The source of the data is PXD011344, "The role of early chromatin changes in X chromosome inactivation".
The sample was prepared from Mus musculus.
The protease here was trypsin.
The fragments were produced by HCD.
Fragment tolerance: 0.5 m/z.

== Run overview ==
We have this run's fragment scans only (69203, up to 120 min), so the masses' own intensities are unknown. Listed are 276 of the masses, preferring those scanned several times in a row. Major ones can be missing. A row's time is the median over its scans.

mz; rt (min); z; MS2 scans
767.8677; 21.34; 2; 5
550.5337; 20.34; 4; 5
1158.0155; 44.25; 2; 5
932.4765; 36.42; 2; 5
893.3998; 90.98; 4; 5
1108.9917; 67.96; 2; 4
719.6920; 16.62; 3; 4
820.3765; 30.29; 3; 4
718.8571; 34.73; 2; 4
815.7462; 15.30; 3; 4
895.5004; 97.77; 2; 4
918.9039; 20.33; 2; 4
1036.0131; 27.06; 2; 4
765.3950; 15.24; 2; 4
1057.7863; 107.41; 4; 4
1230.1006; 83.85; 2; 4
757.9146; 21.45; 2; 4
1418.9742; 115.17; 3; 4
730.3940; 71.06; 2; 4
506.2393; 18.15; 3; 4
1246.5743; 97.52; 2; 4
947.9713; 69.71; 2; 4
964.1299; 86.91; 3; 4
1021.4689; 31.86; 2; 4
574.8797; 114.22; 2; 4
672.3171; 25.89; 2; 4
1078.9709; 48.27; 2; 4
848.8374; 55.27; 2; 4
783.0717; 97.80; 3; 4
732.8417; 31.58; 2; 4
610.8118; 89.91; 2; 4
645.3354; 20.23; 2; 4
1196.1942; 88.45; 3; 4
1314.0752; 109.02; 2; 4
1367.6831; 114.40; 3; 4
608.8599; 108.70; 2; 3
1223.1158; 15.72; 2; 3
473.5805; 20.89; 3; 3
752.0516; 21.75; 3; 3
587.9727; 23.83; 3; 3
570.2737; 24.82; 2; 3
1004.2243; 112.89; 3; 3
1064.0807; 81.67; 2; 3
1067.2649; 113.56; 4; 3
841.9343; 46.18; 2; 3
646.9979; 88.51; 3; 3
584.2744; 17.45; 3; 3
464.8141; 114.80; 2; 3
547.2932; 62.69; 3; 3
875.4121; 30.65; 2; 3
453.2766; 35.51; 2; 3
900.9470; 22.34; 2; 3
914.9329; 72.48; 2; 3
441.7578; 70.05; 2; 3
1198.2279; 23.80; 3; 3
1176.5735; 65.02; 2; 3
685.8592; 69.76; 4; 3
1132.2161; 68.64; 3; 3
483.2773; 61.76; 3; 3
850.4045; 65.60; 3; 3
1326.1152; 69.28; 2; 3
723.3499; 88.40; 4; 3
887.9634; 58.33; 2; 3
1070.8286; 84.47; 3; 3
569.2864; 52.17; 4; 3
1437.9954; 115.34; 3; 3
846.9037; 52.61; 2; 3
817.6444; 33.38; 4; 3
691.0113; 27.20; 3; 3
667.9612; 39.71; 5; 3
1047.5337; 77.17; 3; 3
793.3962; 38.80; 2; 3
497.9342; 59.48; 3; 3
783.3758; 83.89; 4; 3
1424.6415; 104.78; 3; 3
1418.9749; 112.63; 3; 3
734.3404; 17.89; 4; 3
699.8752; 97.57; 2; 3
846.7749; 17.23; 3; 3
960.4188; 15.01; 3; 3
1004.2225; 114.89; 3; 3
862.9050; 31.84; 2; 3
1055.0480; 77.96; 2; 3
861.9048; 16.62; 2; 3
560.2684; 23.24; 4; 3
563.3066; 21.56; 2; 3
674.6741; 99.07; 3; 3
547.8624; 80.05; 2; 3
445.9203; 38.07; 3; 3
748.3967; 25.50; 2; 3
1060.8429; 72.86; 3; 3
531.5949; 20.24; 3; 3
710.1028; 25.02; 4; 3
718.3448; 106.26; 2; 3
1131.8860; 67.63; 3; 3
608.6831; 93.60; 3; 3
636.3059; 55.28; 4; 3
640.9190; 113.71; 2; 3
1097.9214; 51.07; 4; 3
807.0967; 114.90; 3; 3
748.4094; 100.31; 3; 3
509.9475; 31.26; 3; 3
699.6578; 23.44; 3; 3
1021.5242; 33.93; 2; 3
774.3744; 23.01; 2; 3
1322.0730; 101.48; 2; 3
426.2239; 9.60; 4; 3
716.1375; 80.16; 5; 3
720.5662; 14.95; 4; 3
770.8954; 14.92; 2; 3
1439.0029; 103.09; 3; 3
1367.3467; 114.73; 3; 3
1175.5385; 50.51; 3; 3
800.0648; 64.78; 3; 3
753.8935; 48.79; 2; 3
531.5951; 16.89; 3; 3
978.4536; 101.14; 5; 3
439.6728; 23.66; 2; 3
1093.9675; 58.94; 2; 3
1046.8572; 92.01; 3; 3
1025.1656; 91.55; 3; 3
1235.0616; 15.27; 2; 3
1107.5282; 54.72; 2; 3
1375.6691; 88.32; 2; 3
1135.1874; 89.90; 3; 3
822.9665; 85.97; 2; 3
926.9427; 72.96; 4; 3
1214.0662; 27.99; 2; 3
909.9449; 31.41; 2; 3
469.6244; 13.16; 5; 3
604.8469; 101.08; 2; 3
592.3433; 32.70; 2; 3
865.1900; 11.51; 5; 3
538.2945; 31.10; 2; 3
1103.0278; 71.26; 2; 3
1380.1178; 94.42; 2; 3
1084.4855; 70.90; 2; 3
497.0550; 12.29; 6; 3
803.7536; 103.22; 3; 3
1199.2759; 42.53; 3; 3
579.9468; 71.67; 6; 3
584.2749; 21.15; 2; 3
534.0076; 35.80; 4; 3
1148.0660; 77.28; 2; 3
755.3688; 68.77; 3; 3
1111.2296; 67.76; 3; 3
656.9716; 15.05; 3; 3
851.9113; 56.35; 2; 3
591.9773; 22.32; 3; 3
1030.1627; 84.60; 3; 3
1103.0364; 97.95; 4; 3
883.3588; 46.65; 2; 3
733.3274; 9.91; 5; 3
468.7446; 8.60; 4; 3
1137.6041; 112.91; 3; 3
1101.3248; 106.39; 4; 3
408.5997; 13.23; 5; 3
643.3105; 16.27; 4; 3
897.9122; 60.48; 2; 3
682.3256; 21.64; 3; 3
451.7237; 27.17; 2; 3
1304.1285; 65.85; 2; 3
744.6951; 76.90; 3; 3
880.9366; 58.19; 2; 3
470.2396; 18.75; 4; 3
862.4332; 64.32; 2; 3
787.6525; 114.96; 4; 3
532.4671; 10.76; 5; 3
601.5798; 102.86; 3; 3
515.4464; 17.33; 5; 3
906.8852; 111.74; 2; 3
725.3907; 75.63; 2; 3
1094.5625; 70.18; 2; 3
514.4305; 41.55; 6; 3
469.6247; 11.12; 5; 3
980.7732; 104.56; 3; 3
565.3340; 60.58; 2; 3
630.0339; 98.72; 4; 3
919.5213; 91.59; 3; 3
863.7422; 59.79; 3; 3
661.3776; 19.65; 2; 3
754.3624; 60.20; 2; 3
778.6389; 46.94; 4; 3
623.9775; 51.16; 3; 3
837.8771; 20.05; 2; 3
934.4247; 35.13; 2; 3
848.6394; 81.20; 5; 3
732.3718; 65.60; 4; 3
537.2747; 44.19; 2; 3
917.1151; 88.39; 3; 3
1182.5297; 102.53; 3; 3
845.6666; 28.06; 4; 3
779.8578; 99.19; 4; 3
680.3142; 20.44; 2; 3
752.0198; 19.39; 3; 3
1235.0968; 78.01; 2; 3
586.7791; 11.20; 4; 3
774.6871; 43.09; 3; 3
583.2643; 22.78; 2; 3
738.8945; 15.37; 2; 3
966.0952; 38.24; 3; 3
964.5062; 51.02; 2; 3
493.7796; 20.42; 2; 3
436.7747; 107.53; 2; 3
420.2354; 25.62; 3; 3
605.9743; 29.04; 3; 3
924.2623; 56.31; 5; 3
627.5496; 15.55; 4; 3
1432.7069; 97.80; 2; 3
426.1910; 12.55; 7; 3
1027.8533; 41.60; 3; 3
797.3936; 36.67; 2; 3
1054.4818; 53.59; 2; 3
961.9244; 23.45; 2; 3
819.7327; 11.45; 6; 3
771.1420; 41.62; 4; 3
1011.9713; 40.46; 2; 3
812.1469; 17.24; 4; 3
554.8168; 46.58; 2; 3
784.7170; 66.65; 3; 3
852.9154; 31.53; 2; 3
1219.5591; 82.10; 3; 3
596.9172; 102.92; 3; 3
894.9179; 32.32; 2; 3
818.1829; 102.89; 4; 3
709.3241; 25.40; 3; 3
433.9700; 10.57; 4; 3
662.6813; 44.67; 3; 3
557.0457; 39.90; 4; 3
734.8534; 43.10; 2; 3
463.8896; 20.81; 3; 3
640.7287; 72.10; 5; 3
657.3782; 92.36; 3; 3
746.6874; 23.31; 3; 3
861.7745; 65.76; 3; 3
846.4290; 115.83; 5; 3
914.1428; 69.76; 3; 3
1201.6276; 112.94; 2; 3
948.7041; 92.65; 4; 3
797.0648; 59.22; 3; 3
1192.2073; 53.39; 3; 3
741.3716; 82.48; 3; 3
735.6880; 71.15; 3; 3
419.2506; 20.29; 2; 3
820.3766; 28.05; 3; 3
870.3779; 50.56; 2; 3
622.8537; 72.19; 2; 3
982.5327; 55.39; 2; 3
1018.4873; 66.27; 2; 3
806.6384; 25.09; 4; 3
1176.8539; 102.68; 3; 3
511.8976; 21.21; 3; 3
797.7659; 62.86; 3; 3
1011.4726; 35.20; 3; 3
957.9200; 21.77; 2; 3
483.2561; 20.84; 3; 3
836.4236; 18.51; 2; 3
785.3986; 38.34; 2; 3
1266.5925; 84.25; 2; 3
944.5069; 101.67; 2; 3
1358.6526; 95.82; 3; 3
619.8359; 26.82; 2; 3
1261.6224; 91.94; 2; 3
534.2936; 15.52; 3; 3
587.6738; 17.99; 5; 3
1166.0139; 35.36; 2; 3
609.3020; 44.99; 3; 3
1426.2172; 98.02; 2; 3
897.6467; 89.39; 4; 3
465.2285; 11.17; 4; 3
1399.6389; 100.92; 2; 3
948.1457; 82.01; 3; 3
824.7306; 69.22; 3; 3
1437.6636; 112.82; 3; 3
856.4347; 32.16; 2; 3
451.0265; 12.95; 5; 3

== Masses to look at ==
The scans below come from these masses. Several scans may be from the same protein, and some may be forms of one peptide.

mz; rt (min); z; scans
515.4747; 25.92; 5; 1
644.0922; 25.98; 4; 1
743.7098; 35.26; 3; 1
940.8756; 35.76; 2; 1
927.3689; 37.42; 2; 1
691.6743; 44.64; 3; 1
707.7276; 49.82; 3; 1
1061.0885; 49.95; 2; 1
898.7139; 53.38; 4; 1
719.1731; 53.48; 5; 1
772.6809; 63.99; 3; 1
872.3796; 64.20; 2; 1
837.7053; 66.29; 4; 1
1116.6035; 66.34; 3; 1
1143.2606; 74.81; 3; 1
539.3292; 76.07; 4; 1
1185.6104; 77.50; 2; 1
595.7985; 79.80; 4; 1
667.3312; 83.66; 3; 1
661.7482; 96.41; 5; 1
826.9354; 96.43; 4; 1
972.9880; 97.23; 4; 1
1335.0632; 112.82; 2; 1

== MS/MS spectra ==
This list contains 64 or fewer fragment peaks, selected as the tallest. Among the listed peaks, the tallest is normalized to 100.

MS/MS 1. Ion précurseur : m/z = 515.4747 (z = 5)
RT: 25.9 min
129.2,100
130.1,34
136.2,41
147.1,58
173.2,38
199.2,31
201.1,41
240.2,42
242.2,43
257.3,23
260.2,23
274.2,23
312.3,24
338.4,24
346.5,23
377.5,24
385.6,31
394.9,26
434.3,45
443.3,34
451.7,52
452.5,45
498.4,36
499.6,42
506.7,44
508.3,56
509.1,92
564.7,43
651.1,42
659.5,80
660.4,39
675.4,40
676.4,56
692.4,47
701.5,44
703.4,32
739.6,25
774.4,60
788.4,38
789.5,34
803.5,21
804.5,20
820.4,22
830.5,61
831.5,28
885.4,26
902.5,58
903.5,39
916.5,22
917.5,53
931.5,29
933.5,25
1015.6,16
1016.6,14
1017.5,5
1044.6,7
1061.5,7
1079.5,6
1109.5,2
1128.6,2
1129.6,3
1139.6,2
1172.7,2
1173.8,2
Candidates, best first:
1) QRYEDQLKQQQLLNEENLRK (very strong)
Identified fragments:
ion	m/z
y1-H2O	129.2
immonium Y	136.2
y1	147.1
a2	257.3
b5^2	346.5
y6^2	394.9
y5 or b10^2	659.5
b5	692.4
y6	788.4
b6-NH3	803.5
b6	820.4
y7-NH3	885.4
y7	902.5
y7 13C	903.5
b7-NH3	916.5
b7	933.5
y8	1015.6
b8-NH3	1044.6
b8	1061.5
b17^2	1079.5
y9	1128.6
b9-NH3	1172.7
b9-NH3 13C	1173.8

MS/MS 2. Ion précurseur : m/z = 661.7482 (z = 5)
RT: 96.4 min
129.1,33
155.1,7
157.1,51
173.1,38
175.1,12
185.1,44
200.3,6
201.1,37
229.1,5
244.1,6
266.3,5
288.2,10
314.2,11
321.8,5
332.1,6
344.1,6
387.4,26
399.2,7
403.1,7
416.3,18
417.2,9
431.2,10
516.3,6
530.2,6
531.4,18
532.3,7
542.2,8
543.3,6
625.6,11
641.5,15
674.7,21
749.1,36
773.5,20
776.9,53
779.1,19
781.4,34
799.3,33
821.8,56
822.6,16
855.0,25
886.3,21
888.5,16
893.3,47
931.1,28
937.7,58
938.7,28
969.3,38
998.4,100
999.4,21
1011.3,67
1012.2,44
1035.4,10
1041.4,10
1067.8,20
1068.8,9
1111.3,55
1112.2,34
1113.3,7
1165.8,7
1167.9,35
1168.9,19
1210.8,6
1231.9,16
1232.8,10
Candidates, best first:
1) IAESDIDVKLSIFCEQDRILQDLEDKIR (very strong)
Identified fragments:
ion	m/z
a2 or y1-H2O	157.1
y1	175.1
b2	185.1
y4^2	266.3
y2	288.2
b3	314.2
y6^2	387.4
y3-NH3	399.2
y3	416.3
b5	516.3
y4	531.4
y4 13C	532.3
y15^3	625.6
y16^3	674.7
y6	773.5
y19^3	779.1
y20^3 or y13^2	821.8
y14^2	886.3
y7	888.5
y15^2	937.7
y16^2	1011.3
y17^2	1067.8
y18^2	1111.3
y19^2	1167.9
y20^2	1231.9

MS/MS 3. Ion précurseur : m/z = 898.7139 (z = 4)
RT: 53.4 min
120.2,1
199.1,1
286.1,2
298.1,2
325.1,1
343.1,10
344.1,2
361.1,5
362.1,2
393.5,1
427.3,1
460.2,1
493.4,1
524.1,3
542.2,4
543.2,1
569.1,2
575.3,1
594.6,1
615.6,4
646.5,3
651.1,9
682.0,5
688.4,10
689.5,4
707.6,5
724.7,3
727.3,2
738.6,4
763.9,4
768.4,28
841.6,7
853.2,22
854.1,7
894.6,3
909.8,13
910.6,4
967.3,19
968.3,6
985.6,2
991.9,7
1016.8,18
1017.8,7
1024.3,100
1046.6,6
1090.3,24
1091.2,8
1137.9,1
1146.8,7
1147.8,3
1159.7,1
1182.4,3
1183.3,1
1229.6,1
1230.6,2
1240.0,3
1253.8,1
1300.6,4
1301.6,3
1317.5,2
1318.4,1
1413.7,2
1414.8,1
Candidates, best first:
1) ARSPYLPAEEDALFVDLPGGPRGQQAQPQRAEK (strong)
Identified fragments:
ion	m/z
y16^3	569.1
b11^2	615.6
b12^2	651.1
b6	688.4
b6 13C	689.5
b13^2	707.6
y20^3	727.3
b7-NH3	768.4
y16^2	853.2
y17^2	909.8
y18^2	967.3
b9	985.6
y19^2	1016.8
y20^2	1090.3
y21^2	1146.8
y22^2	1182.4
y23^2	1240.0
b12	1300.6
b12 13C	1301.6

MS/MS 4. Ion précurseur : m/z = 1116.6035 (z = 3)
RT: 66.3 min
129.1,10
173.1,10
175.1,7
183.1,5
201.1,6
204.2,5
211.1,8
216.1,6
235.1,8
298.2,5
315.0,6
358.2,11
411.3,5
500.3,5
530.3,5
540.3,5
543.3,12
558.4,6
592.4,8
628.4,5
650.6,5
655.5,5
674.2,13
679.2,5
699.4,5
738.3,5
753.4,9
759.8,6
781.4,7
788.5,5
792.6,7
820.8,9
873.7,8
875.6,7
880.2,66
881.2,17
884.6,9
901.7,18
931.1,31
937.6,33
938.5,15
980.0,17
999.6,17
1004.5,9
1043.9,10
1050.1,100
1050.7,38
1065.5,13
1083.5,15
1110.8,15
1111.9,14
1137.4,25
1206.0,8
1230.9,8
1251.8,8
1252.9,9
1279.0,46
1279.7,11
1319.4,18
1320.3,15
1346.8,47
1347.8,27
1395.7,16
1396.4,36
Candidates, best first:
1) TVPLFPHPSVPSLSPTESKPALQPSPPTSPVR (very strong)
Identified fragments:
ion	m/z
a2	173.1
y1	175.1
b2-H2O	183.1
b2	201.1
b3	298.2
b4	411.3
b5-H2O	540.3
b5	558.4
b6	655.5
y13^2	674.2
y14^2	738.3
y7	753.4
b7	792.6
y24^3 or b16-H2O^2	820.8
y27^3	931.1
y9	937.6
y9 13C	938.5
b20^2 or y30^3	1050.1
y10	1065.5
prec-H2O^3	1110.8
y22^2	1137.4
y25^2	1279.0
y13	1346.8
y13 13C	1347.8
y27^2 or b27^2	1395.7

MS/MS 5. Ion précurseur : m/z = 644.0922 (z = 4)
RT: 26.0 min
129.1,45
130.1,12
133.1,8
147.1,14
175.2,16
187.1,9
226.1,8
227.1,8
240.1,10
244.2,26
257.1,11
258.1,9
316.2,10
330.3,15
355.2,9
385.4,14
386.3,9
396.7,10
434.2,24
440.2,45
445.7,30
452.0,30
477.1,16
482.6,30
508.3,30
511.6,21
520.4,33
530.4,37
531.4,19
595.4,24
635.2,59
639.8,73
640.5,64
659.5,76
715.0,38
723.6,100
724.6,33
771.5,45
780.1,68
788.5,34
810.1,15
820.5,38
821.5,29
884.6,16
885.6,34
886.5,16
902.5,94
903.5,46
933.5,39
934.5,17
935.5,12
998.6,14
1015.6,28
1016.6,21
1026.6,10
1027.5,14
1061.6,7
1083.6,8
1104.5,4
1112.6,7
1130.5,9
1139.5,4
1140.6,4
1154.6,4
The same neutral mass as scan 1, in a different charge state and at about the same time. The peaks in common include scan 1's b6, b7, b8, y1, y6, y7 and y8.
Candidates, best first:
1) QRYEDQLKQQQLLNEENLRK (very strong)
Identified fragments:
ion	m/z
y1-H2O	129.1
y1	147.1
a2	257.1
y5^2	330.3
b10^3	440.2
y7^2	452.0
y8^2	508.3
b12^3	520.4
y4	530.4
b9^2	595.4
prec-H2O^4	639.8
y5	659.5
b11^2	723.6
b12^2	780.1
y6	788.5
b6	820.5
b14-H2O^2 or y7-H2O	884.6
y7	902.5
y7 13C	903.5
b7	933.5
b7 13C	934.5
y8-NH3	998.6
y8	1015.6
y8 13C	1016.6
b8	1061.6

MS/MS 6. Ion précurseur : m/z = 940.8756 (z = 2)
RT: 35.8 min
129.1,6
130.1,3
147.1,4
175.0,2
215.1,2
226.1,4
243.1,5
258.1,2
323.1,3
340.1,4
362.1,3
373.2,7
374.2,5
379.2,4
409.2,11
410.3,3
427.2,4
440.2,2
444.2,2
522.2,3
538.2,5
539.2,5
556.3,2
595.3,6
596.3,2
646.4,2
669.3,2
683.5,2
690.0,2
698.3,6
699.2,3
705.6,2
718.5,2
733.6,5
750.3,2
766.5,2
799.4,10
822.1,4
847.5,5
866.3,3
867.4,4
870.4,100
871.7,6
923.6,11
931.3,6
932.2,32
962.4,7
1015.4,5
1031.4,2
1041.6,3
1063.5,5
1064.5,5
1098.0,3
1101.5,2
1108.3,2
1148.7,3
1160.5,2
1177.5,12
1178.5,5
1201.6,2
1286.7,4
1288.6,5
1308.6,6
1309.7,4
Candidates, best first:
1) QNNSEMNTYTCGEFDK (very strong)
Identified fragments:
ion	m/z
y1-H2O	129.1
y1	147.1
a2	215.1
b2-NH3	226.1
b2	243.1
b3-NH3	340.1
y3	409.2
y3 13C	410.3
b4-NH3	427.2
b4	444.2
y4	538.2
b5-NH3	556.3
y5	595.3
y5 13C	596.3
y6	698.3
y6 13C	699.2
y7	799.4
prec-H2O^2	932.2
y8	962.4
y9	1063.5
y10-NH3	1160.5
y10	1177.5
y10 13C	1178.5
y11	1308.6
y11 13C	1309.7

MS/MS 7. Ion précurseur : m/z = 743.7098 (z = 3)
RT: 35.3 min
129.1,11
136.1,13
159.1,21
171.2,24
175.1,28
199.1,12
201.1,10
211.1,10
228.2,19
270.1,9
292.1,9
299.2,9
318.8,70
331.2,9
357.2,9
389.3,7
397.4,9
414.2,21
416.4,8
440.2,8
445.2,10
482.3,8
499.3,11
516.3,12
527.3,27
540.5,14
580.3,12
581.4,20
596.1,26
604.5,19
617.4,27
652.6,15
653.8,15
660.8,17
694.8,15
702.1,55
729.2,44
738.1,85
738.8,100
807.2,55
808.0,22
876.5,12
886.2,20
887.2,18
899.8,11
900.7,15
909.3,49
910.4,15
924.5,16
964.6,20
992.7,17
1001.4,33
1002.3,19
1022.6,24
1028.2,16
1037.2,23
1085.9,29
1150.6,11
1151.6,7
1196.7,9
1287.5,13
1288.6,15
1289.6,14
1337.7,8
Candidates, best first:
1) RAHRDGTVWQLYEWQQR (very strong)
Identified fragments:
ion	m/z
a1	129.1
immonium Y	136.1
immonium W	159.1
y1	175.1
b2-NH3	211.1
b2	228.2
b5^2	318.8
y3-NH3	414.2
b9^2	540.5
b10^2	604.5
y4	617.4
b11^2	660.8
prec-H2O^3	738.1
b13^2	807.2
b8-NH3	876.5
y6	909.3
y6 13C	910.4
y15-H2O^2	992.7
y15^2	1001.4
y7	1022.6
b16^2 or y16-H2O^2	1028.2
y16^2	1037.2
y8	1150.6
y8 13C	1151.6

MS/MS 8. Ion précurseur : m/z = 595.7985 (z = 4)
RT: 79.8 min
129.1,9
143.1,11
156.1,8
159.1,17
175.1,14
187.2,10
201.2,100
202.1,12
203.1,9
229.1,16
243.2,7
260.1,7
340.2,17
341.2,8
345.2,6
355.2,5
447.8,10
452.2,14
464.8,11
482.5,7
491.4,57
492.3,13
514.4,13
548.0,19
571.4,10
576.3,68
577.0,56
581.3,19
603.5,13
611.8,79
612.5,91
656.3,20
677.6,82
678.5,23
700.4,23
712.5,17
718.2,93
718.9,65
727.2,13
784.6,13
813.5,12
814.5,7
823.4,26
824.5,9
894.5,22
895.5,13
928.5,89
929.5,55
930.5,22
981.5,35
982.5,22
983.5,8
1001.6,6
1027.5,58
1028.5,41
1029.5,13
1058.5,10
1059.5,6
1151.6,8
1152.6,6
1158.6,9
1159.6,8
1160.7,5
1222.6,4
Candidates, best first:
1) DLWRIEDVMAGLSANKENYR (very strong)
Identified fragments:
ion	m/z
immonium W	159.1
y1	175.1
a2	201.2
b2	229.1
y5^2	355.2
y7^2	447.8
y3	452.2
b7^2	464.8
y8^2	491.4
b8^2	514.4
y9^2	548.0
b4	571.4
y10^2	576.3
y4	581.3
y11^2	611.8
y17^3 or a5	656.3
y12^2	677.6
b12^2	700.4
y18^3	718.2
y13^2	727.2
y14^2	784.6
b6	813.5
b6 13C	814.5
y6	823.4
y6 13C	824.5
y7	894.5
y7 13C	895.5
b7	928.5
b7 13C	929.5
y8	981.5
y8 13C	982.5
b8	1027.5
b8 13C	1028.5
y10	1151.6
y10 13C	1152.6
b9	1158.6
b9 13C	1159.6
y11	1222.6

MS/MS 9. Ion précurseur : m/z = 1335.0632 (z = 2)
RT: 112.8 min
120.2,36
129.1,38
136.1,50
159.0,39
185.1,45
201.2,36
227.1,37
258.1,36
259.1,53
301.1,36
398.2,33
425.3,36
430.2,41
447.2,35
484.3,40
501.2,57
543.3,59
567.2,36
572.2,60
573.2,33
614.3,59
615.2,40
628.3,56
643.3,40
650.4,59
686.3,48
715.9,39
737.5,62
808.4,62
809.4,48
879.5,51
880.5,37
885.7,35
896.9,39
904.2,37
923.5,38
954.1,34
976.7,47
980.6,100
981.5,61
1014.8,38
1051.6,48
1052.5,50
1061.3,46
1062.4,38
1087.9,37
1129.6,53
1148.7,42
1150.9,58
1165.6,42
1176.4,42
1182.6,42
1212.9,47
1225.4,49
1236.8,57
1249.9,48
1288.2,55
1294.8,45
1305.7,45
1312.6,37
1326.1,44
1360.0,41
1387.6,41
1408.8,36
Candidates, best first: none found

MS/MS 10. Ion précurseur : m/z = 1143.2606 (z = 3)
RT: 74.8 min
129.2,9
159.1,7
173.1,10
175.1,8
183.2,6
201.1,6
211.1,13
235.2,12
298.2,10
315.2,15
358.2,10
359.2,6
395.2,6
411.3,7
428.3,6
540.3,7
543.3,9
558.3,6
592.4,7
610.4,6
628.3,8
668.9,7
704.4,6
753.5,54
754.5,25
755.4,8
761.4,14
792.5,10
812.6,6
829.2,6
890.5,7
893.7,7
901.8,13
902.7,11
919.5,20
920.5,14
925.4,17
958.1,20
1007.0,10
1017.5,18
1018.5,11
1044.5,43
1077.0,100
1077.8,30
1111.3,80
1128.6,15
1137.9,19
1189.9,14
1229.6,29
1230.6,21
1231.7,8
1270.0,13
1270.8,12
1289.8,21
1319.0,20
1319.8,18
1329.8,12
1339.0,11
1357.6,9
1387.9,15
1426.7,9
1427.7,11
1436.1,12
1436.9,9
Compared with scan 4, the neutral mass is about 79.97 Da heavier. The peaks in common include scan 4's b2, b3, b4, b5, b7, y1 and y7. Moved by the same mass, divided by the ion's charge: scan 4's y9 to 1017.5, y13 to 1426.7, y25^2 to 1319.0.
Candidates, best first:
1) TVPLFPHPSVPSLSPTESKPALQPS[Phospho]PPTSPVR (strong)
2) TVPLFPHPSVPSLSPTESKPALQPSPPTS[Phospho]PVR (very weak)
Too few site-determining ions to place the modification firmly.
Identified fragments under the best match:
ion	m/z
a2	173.1
y1	175.1
b2-H2O	183.2
b2	201.1
b3	298.2
b4	411.3
b5-H2O	540.3
b5	558.3
y7	753.5
y7 13C	754.5
b7	792.5
y9	1017.5
y9 13C	1018.5
y29^3	1044.5
y21^2 or y10-NH3	1128.6
y24^2 or y25-H3PO4^2	1270.0
y25^2	1319.0
y12	1329.8
y13	1426.7
y27^2	1436.1

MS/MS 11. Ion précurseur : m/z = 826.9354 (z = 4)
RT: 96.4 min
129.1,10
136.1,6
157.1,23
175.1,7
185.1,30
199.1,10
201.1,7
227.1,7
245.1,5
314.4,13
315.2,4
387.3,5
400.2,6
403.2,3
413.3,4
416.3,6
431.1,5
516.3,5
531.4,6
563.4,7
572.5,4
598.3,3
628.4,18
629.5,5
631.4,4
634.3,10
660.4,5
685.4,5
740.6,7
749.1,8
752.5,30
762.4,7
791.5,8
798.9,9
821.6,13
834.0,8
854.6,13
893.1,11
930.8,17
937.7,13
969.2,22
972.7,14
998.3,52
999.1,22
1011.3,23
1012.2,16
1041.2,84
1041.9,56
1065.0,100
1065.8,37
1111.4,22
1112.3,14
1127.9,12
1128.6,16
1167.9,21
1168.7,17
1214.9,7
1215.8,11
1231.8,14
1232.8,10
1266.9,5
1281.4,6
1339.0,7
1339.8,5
The same neutral mass as scan 2, in a different charge state and at about the same time. The peaks in common include that scan's y3, y4, y6^2, y15^2, y16^2, y18^2, y19^2 and y20^2.
Candidates, best first:
1) IAESDIDVKLSIFCEQDRILQDLEDKIR (very strong)
Identified fragments:
ion	m/z
a2 or y1-H2O	157.1
y1	175.1
b2	185.1
b3	314.4
y6^2	387.3
y3	416.3
b5	516.3
y4	531.4
y5	660.4
y13^2 or y20^3	821.6
y21^3	854.6
y22^3	893.1
y23^3	930.8
y15^2	937.7
y24^3	969.2
y25^3	998.3
y16^2	1011.3
y26^3	1041.2
y27^3	1065.0
y18^2	1111.4
y19^2	1167.9
y20^2	1231.8
y21^2	1281.4
y22^2	1339.0

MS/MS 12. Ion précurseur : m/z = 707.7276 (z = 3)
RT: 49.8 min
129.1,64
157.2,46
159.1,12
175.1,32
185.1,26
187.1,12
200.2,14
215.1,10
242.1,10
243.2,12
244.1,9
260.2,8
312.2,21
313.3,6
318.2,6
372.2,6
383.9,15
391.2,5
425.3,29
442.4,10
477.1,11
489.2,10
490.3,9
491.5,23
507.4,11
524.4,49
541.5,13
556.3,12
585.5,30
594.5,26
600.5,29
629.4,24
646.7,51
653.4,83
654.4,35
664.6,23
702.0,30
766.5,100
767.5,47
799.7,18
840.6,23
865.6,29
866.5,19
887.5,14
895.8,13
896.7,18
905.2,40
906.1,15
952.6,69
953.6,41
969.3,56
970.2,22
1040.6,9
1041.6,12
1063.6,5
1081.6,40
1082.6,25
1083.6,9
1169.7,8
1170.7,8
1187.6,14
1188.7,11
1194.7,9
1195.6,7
Candidates, best first:
1) ALKENKDQLESVLEVLHR (very strong)
Identified fragments:
ion	m/z
y1	175.1
b2	185.1
y2	312.2
b3	313.3
y5-H2O^2	318.2
y6^2	383.9
y3	425.3
b4	442.4
y8^2	477.1
y4-NH3	507.4
y4	524.4
y9^2	541.5
b5	556.3
b10^2	585.5
y16^3	646.7
y5	653.4
y5 13C	654.4
prec-H2O^3	702.0
y6	766.5
y6 13C	767.5
b14^2	799.7
y7	865.6
y7 13C	866.5
b16-H2O^2 or y15-NH3^2	896.7
y15^2	905.2
y8	952.6
y8 13C	953.6
y16^2	969.3
b9	1040.6
y9-H2O	1063.6
y9	1081.6
y9 13C	1082.6
b10	1169.7
y10	1194.7
y10 13C	1195.6

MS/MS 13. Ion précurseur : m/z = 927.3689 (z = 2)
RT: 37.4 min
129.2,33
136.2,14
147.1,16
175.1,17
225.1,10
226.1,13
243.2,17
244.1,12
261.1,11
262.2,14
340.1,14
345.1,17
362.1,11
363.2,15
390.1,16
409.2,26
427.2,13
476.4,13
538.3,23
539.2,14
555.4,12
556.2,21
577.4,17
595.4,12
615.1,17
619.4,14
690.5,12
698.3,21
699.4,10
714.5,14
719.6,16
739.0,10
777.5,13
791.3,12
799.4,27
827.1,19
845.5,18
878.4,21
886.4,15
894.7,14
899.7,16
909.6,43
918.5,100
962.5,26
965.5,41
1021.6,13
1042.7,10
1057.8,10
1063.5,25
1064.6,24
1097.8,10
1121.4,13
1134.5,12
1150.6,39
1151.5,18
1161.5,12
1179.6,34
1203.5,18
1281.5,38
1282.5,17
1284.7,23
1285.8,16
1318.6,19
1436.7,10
Candidates, best first:
1) QNNSEMSTYTCGEFDK (very strong)
Identified fragments:
ion	m/z
y1-H2O	129.2
immonium Y	136.2
y1	147.1
b2-H2O	225.1
b2-NH3	226.1
b2	243.2
y2	262.2
b3-NH3	340.1
y3	409.2
b4-NH3	427.2
y4	538.3
b5-NH3	556.2
y5	595.4
y6	698.3
y6 13C	699.4
b7	791.3
y7	799.4
prec-H2O^2	918.5
y8	962.5
y9	1063.5
y10	1150.6
y10 13C	1151.5
y11	1281.5
y11 13C	1282.5

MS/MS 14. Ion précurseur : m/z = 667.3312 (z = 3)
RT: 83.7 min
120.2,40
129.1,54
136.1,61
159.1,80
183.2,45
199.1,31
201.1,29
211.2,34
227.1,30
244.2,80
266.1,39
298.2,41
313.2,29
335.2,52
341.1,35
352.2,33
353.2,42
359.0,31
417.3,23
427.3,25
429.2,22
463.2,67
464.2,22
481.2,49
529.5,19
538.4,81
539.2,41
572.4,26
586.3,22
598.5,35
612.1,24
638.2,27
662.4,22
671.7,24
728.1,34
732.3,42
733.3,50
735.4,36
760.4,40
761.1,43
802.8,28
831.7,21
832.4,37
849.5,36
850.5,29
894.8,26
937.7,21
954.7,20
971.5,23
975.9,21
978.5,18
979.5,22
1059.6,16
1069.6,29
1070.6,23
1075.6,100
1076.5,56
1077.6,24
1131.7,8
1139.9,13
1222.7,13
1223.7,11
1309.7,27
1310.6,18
Candidates, best first:
1) [Gln->pyro-Glu]-QGPSQPLSFPENYQSLPK (very strong)
Identified fragments:
ion	m/z
immonium F	120.2
y1-H2O	129.1
immonium Y	136.1
y2	244.2
b3	266.1
b4-H2O	335.2
b4	353.2
y4-NH3	427.3
b9^2 or b5-H2O	463.2
b5	481.2
y9-H2O^2	529.5
y9^2	538.4
y5	572.4
y10^2	612.1
y6	735.4
y13^2 or b8-H2O	760.4
y7	849.5
y8	978.5
y9	1075.6
y9 13C	1076.5
y10	1222.7
y10 13C	1223.7
y11	1309.7
y11 13C	1310.6

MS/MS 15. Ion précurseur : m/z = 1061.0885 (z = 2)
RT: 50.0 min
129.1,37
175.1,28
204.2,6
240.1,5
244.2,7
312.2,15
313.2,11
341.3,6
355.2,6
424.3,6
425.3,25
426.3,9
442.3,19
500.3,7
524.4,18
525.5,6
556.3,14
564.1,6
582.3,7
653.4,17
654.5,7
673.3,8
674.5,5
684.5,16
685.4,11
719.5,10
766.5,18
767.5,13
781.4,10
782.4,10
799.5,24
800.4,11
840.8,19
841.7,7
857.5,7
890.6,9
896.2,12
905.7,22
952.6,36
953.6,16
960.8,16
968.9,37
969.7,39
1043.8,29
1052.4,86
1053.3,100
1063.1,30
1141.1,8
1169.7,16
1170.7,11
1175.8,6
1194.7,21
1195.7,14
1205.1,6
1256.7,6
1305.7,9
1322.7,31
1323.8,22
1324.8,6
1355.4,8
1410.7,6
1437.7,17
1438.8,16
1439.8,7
Same neutral mass as scan 12, in a different charge state and at about the same time. Recurring here: that scan's y2, y3, y4, y5, y6, y8, y10 and y16^2.
Candidates, best first:
1) ALKENKDQLESVLEVLHR (very strong)
Identified fragments:
ion	m/z
y1	175.1
y2	312.2
b3	313.2
b4-H2O	424.3
y3	425.3
y3 13C	426.3
b4	442.3
y4	524.4
y4 13C	525.5
b5	556.3
y5	653.4
y5 13C	654.5
b6	684.5
y12^2	719.5
y6	766.5
b7-H2O	781.4
b7	799.5
b7 13C	800.4
y15-H2O^2	896.2
b16^2	905.7
y8	952.6
y8 13C	953.6
y16^2	968.9
prec-H2O^2	1052.4
b10	1169.7
b10 13C	1170.7
y10	1194.7
y10 13C	1195.7
b11	1256.7
y11-NH3	1305.7
y11	1322.7
y11 13C	1323.8
y12	1437.7
y12 13C	1438.8

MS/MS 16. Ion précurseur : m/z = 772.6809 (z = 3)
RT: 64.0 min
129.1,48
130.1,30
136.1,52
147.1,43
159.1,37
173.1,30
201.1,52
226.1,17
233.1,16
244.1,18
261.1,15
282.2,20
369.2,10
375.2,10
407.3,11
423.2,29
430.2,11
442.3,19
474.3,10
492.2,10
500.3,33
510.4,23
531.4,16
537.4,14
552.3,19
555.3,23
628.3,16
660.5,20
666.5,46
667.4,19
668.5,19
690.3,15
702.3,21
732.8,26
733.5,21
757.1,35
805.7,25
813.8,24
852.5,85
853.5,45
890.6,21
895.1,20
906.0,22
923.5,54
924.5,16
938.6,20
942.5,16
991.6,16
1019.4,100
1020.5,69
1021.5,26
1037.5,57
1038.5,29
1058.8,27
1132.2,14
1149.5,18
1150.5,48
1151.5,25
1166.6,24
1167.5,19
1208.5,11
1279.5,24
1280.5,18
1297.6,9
Candidates, best first:
1) AELCRESTEMENAWNEYLK (very strong)
Identified fragments:
ion	m/z
y1-H2O	129.1
immonium Y	136.1
y1	147.1
immonium W	159.1
a2	173.1
b2	201.1
y3	423.2
b9^2	510.4
y4	552.3
b5-H2O	555.3
y5	666.5
y5 13C	667.4
y16^3	668.5
b6	702.3
b13^2	732.8
y6	852.5
y6 13C	853.5
b8	890.6
y7	923.5
y7 13C	924.5
b16-H2O^2	938.6
b9	1019.4
b9 13C	1020.5
y8	1037.5
y8 13C	1038.5
y17^2	1058.8
y9-NH3	1149.5
b10	1150.5
b10 13C	1151.5
y9	1166.6
y9 13C	1167.5
b11	1279.5
b11 13C	1280.5
y10	1297.6

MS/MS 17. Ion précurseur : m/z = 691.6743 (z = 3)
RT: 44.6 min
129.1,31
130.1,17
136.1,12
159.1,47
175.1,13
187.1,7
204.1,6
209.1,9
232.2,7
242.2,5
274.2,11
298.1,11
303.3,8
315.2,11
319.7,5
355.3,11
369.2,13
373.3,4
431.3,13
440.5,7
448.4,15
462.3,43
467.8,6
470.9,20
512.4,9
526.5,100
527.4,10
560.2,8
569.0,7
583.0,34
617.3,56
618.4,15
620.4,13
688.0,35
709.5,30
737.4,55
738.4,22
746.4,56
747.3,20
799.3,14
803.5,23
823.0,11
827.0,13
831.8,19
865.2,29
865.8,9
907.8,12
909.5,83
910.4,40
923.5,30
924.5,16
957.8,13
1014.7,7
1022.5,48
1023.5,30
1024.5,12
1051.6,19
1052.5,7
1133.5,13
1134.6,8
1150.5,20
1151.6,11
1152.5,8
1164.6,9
Relative to scan 7, the neutral mass is about 156.11 Da lighter. The peaks in common include that scan's y1, y4, y6, y7 and y8. Moved by the same mass, divided by the ion's charge: that scan's b9^2 to 462.3 (b8^2 here), b10^2 to 526.5 (b9^2 here), b11^2 to 583.0 (b10^2 here).
Candidates, best first:
1) AHRDGTVWQLYEWQQR (very strong)
Identified fragments:
ion	m/z
immonium Y	136.1
immonium W	159.1
y1	175.1
b2	209.1
y2	303.3
b6^2	319.7
b7^2	369.2
y3	431.3
b8^2	462.3
b9^2	526.5
b10^2	583.0
y4	617.3
y4 13C	618.4
b6-H2O	620.4
y10-H2O^2 or a7	709.5
b7	737.4
b7 13C	738.4
y5	746.4
y5 13C	747.3
y6	909.5
y6 13C	910.4
b8	923.5
b8 13C	924.5
y7	1022.5
y7 13C	1023.5
b9	1051.6
b9 13C	1052.5
y8-NH3	1133.5
y8-NH3 13C	1134.6
y8	1150.5
y8 13C	1151.6
b10	1164.6

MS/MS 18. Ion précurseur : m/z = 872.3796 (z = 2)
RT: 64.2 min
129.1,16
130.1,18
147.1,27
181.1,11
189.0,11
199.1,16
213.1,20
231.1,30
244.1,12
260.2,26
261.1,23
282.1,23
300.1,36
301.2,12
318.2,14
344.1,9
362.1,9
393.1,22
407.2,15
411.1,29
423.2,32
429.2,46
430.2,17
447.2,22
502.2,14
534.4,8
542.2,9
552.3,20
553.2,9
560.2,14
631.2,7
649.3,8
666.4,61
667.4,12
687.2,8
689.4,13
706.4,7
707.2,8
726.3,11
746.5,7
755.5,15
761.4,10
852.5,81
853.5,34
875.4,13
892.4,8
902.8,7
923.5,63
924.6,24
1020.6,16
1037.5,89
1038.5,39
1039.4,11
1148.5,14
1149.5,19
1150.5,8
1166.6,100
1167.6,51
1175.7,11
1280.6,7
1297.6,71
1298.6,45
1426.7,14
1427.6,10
Against scan 16, this peptide measures about 572.28 Da lighter. Shared peaks include scan 16's y3, y4, y5, y6, y7, y8, y9 and y10. Shifted by that mass: scan 16's b8 to 318.2 (b3 here), b9 to 447.2 (b4 here), b11 to 707.2 (b6 here).
Candidates, best first:
1) ESTEMENAWNEYLK (very strong)
Identified fragments:
ion	m/z
y1-H2O	129.1
y1-NH3	130.1
y1	147.1
a2	189.0
b2-H2O	199.1
y2	260.2
b3-H2O	300.1
b3	318.2
y3	423.2
b4-H2O	429.2
b4-H2O 13C	430.2
b4	447.2
y4-H2O	534.4
y4	552.3
y4 13C	553.2
b5-H2O	560.2
y5-NH3 or y10^2	649.3
y5	666.4
y5 13C	667.4
b6-H2O	689.4
b6	707.2
y12-H2O^2	755.5
y6	852.5
y6 13C	853.5
b8-NH3	875.4
b8	892.4
y7	923.5
y7 13C	924.6
y8	1037.5
y8 13C	1038.5
y9-H2O	1148.5
y9-NH3	1149.5
y9-NH3 13C	1150.5
y9	1166.6
y9 13C	1167.6
y10-NH3	1280.6
y10	1297.6
y10 13C	1298.6
y11	1426.7
y11 13C	1427.6

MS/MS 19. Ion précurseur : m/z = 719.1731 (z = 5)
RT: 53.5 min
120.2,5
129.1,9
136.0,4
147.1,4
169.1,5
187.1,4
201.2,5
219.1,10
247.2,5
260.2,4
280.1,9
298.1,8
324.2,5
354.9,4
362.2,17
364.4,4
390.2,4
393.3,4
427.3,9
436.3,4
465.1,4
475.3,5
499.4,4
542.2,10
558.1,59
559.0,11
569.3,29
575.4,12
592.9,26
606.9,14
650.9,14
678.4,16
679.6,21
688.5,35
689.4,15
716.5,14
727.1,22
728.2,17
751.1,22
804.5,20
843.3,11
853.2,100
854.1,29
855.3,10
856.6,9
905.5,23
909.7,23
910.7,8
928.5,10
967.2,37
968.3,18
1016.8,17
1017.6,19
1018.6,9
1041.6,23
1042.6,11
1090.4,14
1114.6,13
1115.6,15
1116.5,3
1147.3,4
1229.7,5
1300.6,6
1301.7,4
Same neutral mass as scan 3, at another charge and at about the same time. Shared peaks include that scan's b6, b12, b12^2, y16^2, y16^3, y17^2, y18^2 and y19^2.
Candidates, best first:
1) ARSPYLPAEEDALFVDLPGGPRGQQAQPQRAEK (strong)
Identified fragments:
ion	m/z
immonium F	120.2
y1-H2O	129.1
immonium Y	136.0
y1	147.1
b3-NH3	298.1
b7^2	393.3
b10^2	558.1
y16^3	569.3
b5	575.4
y17^3	606.9
b12^2	650.9
y19^3	678.4
b6	688.5
b6 13C	689.4
y15^2	804.5
y16^2	853.2
y7 or b8	856.6
y17^2	909.7
y18^2	967.2
y19^2	1016.8
b10	1114.6
b11	1229.7
b12	1300.6
b12 13C	1301.7

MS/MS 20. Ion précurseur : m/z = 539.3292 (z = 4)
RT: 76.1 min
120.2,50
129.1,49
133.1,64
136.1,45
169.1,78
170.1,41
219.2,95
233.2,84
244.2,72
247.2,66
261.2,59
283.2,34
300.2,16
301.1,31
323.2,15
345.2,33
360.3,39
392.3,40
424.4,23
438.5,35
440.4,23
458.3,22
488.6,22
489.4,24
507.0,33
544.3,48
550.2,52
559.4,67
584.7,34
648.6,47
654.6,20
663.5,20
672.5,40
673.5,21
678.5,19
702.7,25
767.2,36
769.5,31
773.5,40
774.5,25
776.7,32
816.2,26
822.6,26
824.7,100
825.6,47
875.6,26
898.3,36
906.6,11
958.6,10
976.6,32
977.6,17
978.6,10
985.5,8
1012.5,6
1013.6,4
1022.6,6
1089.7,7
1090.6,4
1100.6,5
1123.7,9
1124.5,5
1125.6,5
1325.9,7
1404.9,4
Candidates, best first:
1) VFIFPPKPKDVLTITLTPK (very strong)
Identified fragments:
ion	m/z
immonium F	120.2
y1-H2O	129.1
a2	219.2
y2	244.2
b2	247.2
y3	345.2
b3	360.3
y4-H2O	440.4
y4	458.3
y5	559.4
y12-H2O^2	654.6
y12^2	663.5
y6	672.5
y6 13C	673.5
y7	773.5
y7 13C	774.5
y15^2	824.7
y16^2	898.3
y9	985.5
y10	1100.6
y12	1325.9

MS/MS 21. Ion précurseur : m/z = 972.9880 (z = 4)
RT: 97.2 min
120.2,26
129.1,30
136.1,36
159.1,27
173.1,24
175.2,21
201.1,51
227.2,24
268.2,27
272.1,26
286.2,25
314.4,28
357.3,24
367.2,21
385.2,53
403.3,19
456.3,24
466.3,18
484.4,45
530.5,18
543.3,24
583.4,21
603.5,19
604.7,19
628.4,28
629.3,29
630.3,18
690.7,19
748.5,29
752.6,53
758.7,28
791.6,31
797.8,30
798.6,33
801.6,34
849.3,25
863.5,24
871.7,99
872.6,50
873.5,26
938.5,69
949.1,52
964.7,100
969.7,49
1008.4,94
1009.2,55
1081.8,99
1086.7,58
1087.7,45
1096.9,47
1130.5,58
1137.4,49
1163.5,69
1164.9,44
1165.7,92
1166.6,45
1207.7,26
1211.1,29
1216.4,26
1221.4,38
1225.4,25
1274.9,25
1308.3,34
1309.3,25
Candidates, best first:
1) VTCVVVDISKDDPEVQFSWFVDDVEVHTAQTKPR (very strong)
Identified fragments:
ion	m/z
immonium F	120.2
immonium W	159.1
a2	173.1
y1	175.2
b2	201.1
y2	272.1
b3-H2O	286.2
b4-H2O	385.2
b4	403.3
b6-H2O	583.4
y5	629.3
y13^2	748.5
y7	801.6
y15^2	871.7
y8	938.5
y16^2	964.7
y17^2	1008.4
y18^2	1081.8
y28^3	1096.9
y22^2	1308.3

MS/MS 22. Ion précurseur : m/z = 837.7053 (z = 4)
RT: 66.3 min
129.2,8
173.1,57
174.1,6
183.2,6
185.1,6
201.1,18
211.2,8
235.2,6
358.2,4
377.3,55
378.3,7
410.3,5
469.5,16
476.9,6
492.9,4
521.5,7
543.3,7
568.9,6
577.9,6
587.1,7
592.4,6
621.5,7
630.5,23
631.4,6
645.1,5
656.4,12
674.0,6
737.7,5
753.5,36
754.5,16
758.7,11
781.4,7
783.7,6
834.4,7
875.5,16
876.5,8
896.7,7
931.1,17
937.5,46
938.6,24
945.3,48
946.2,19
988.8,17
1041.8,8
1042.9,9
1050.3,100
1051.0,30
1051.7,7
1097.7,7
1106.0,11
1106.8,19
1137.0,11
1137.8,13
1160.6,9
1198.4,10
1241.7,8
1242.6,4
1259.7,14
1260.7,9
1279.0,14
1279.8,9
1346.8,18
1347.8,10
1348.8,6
Same neutral mass as scan 4, in a different charge state and at about the same time. The peaks in common include that scan's b2, y7, y9, y13, y13^2, y22^2 and y25^2.
Candidates, best first:
1) TVPLFPHPSVPSLSPTESKPALQPSPPTSPVR (very strong)
Identified fragments:
ion	m/z
a2	173.1
b2-H2O	183.2
b2	201.1
y7^2	377.3
y9^2	469.5
b11^2	587.1
b12^2 or y18^3	630.5
y6	656.4
y13^2	674.0
y7	753.5
y7 13C	754.5
y22^3	758.7
y15^2	781.4
y17^2	896.7
y9	937.5
y9 13C	938.6
y18^2	945.3
y19^2	988.8
b20^2	1050.3
y22^2	1137.0
y11-H2O	1160.6
b12-H2O	1241.7
b12-H2O 13C	1242.6
b12	1259.7
b12 13C	1260.7
y25^2	1279.0
y13	1346.8
y13 13C	1347.8

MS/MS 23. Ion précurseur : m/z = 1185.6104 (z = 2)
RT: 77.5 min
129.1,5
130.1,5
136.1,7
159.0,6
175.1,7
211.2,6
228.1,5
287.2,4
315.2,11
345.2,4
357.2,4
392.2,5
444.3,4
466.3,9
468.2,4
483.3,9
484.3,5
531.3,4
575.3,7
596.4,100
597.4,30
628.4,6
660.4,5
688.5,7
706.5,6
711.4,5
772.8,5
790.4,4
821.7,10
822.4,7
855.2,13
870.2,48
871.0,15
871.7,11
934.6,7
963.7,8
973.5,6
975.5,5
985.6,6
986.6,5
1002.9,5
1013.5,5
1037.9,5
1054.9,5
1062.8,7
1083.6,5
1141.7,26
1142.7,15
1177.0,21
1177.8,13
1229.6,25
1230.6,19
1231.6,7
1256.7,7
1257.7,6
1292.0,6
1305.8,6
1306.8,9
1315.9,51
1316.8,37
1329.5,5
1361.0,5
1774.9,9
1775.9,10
Compared with scan 19, the neutral mass is about 1221.62 Da lighter. Shared peaks include scan 19's b5, b6 and b11.
Candidates, best first:
1) ARSPYLPAEEDALFVDLPGGPR (very strong)
Identified fragments:
ion	m/z
immonium Y	136.1
y1	175.1
b2-NH3	211.2
b2	228.1
a3	287.2
b3	315.2
y5-NH3	466.3
y5	483.3
b5	575.3
y6	596.4
y6 13C	597.4
a6	660.4
b6	688.5
y7	711.4
b15-H2O^2	821.7
b9	985.6
y11	1141.7
y11 13C	1142.7
b11	1229.6
b11 13C	1230.6
y12	1256.7
y12 13C	1257.7
b16	1774.9
b16 13C	1775.9

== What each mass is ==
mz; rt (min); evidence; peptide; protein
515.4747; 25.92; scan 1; QRYEDQLKQQQLLNEENLRK; Atad3a
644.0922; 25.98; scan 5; QRYEDQLKQQQLLNEENLRK; Atad3a
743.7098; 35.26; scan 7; RAHRDGTVWQLYEWQQR; Plekha7
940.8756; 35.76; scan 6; QNNSEMNTYTCGEFDK; Rex2
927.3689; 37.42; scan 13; QNNSEMSTYTCGEFDK; a variant or close relative of Rex2
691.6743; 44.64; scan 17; AHRDGTVWQLYEWQQR; Plekha7
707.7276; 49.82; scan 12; ALKENKDQLESVLEVLHR; Plekha7
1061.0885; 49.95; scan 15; ALKENKDQLESVLEVLHR; Plekha7
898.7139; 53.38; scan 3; ARSPYLPAEEDALFVDLPGGPRGQQAQPQRAEK; Plekha7
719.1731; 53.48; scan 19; ARSPYLPAEEDALFVDLPGGPRGQQAQPQRAEK; Plekha7
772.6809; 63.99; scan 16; AELCRESTEMENAWNEYLK; Plekha7
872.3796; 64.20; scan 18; ESTEMENAWNEYLK; Plekha7
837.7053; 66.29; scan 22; TVPLFPHPSVPSLSPTESKPALQPSPPTSPVR; Plekha7
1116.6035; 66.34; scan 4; TVPLFPHPSVPSLSPTESKPALQPSPPTSPVR; Plekha7
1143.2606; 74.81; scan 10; TVPLFPHPSVPSLSPTESKPALQPS[Phospho]PPTSPVR (site uncertain); Plekha7
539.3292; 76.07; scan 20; VFIFPPKPKDVLTITLTPK; Ighg1
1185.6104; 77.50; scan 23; ARSPYLPAEEDALFVDLPGGPR; Plekha7
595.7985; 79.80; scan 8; DLWRIEDVMAGLSANKENYR; Plekha7
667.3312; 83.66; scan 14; [Gln->pyro-Glu]-QGPSQPLSFPENYQSLPK; Plekha7
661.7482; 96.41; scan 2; IAESDIDVKLSIFCEQDRILQDLEDKIR; Plekha7
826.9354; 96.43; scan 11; IAESDIDVKLSIFCEQDRILQDLEDKIR; Plekha7
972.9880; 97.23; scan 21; VTCVVVDISKDDPEVQFSWFVDDVEVHTAQTKPR; a variant or close relative of Ighg1
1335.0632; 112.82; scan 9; not assigned; -

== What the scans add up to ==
- Scans 2, 3, 4, 7, 8, 10, 11, 12, 14, 15, 16, 17, 18, 19, 22 and 23: 11 peptides of Pleckstrin homology domain-containing family A member 7 (Plekha7, Q3UIL6). These scans cover residues 360-392, 455-472, 510-526, 683-728, 759-777, 808-827 and 840-871 of its 1118 residues.
- Scans 6 and 13: 2 peptides of Reduced expression 2 (Rex2, A2AWF2) or of its close relatives.
- Scans 20 and 21: 2 peptides of Ig gamma-1 chain C region, membrane-bound form (Ighg1, P01869) or of its close relatives.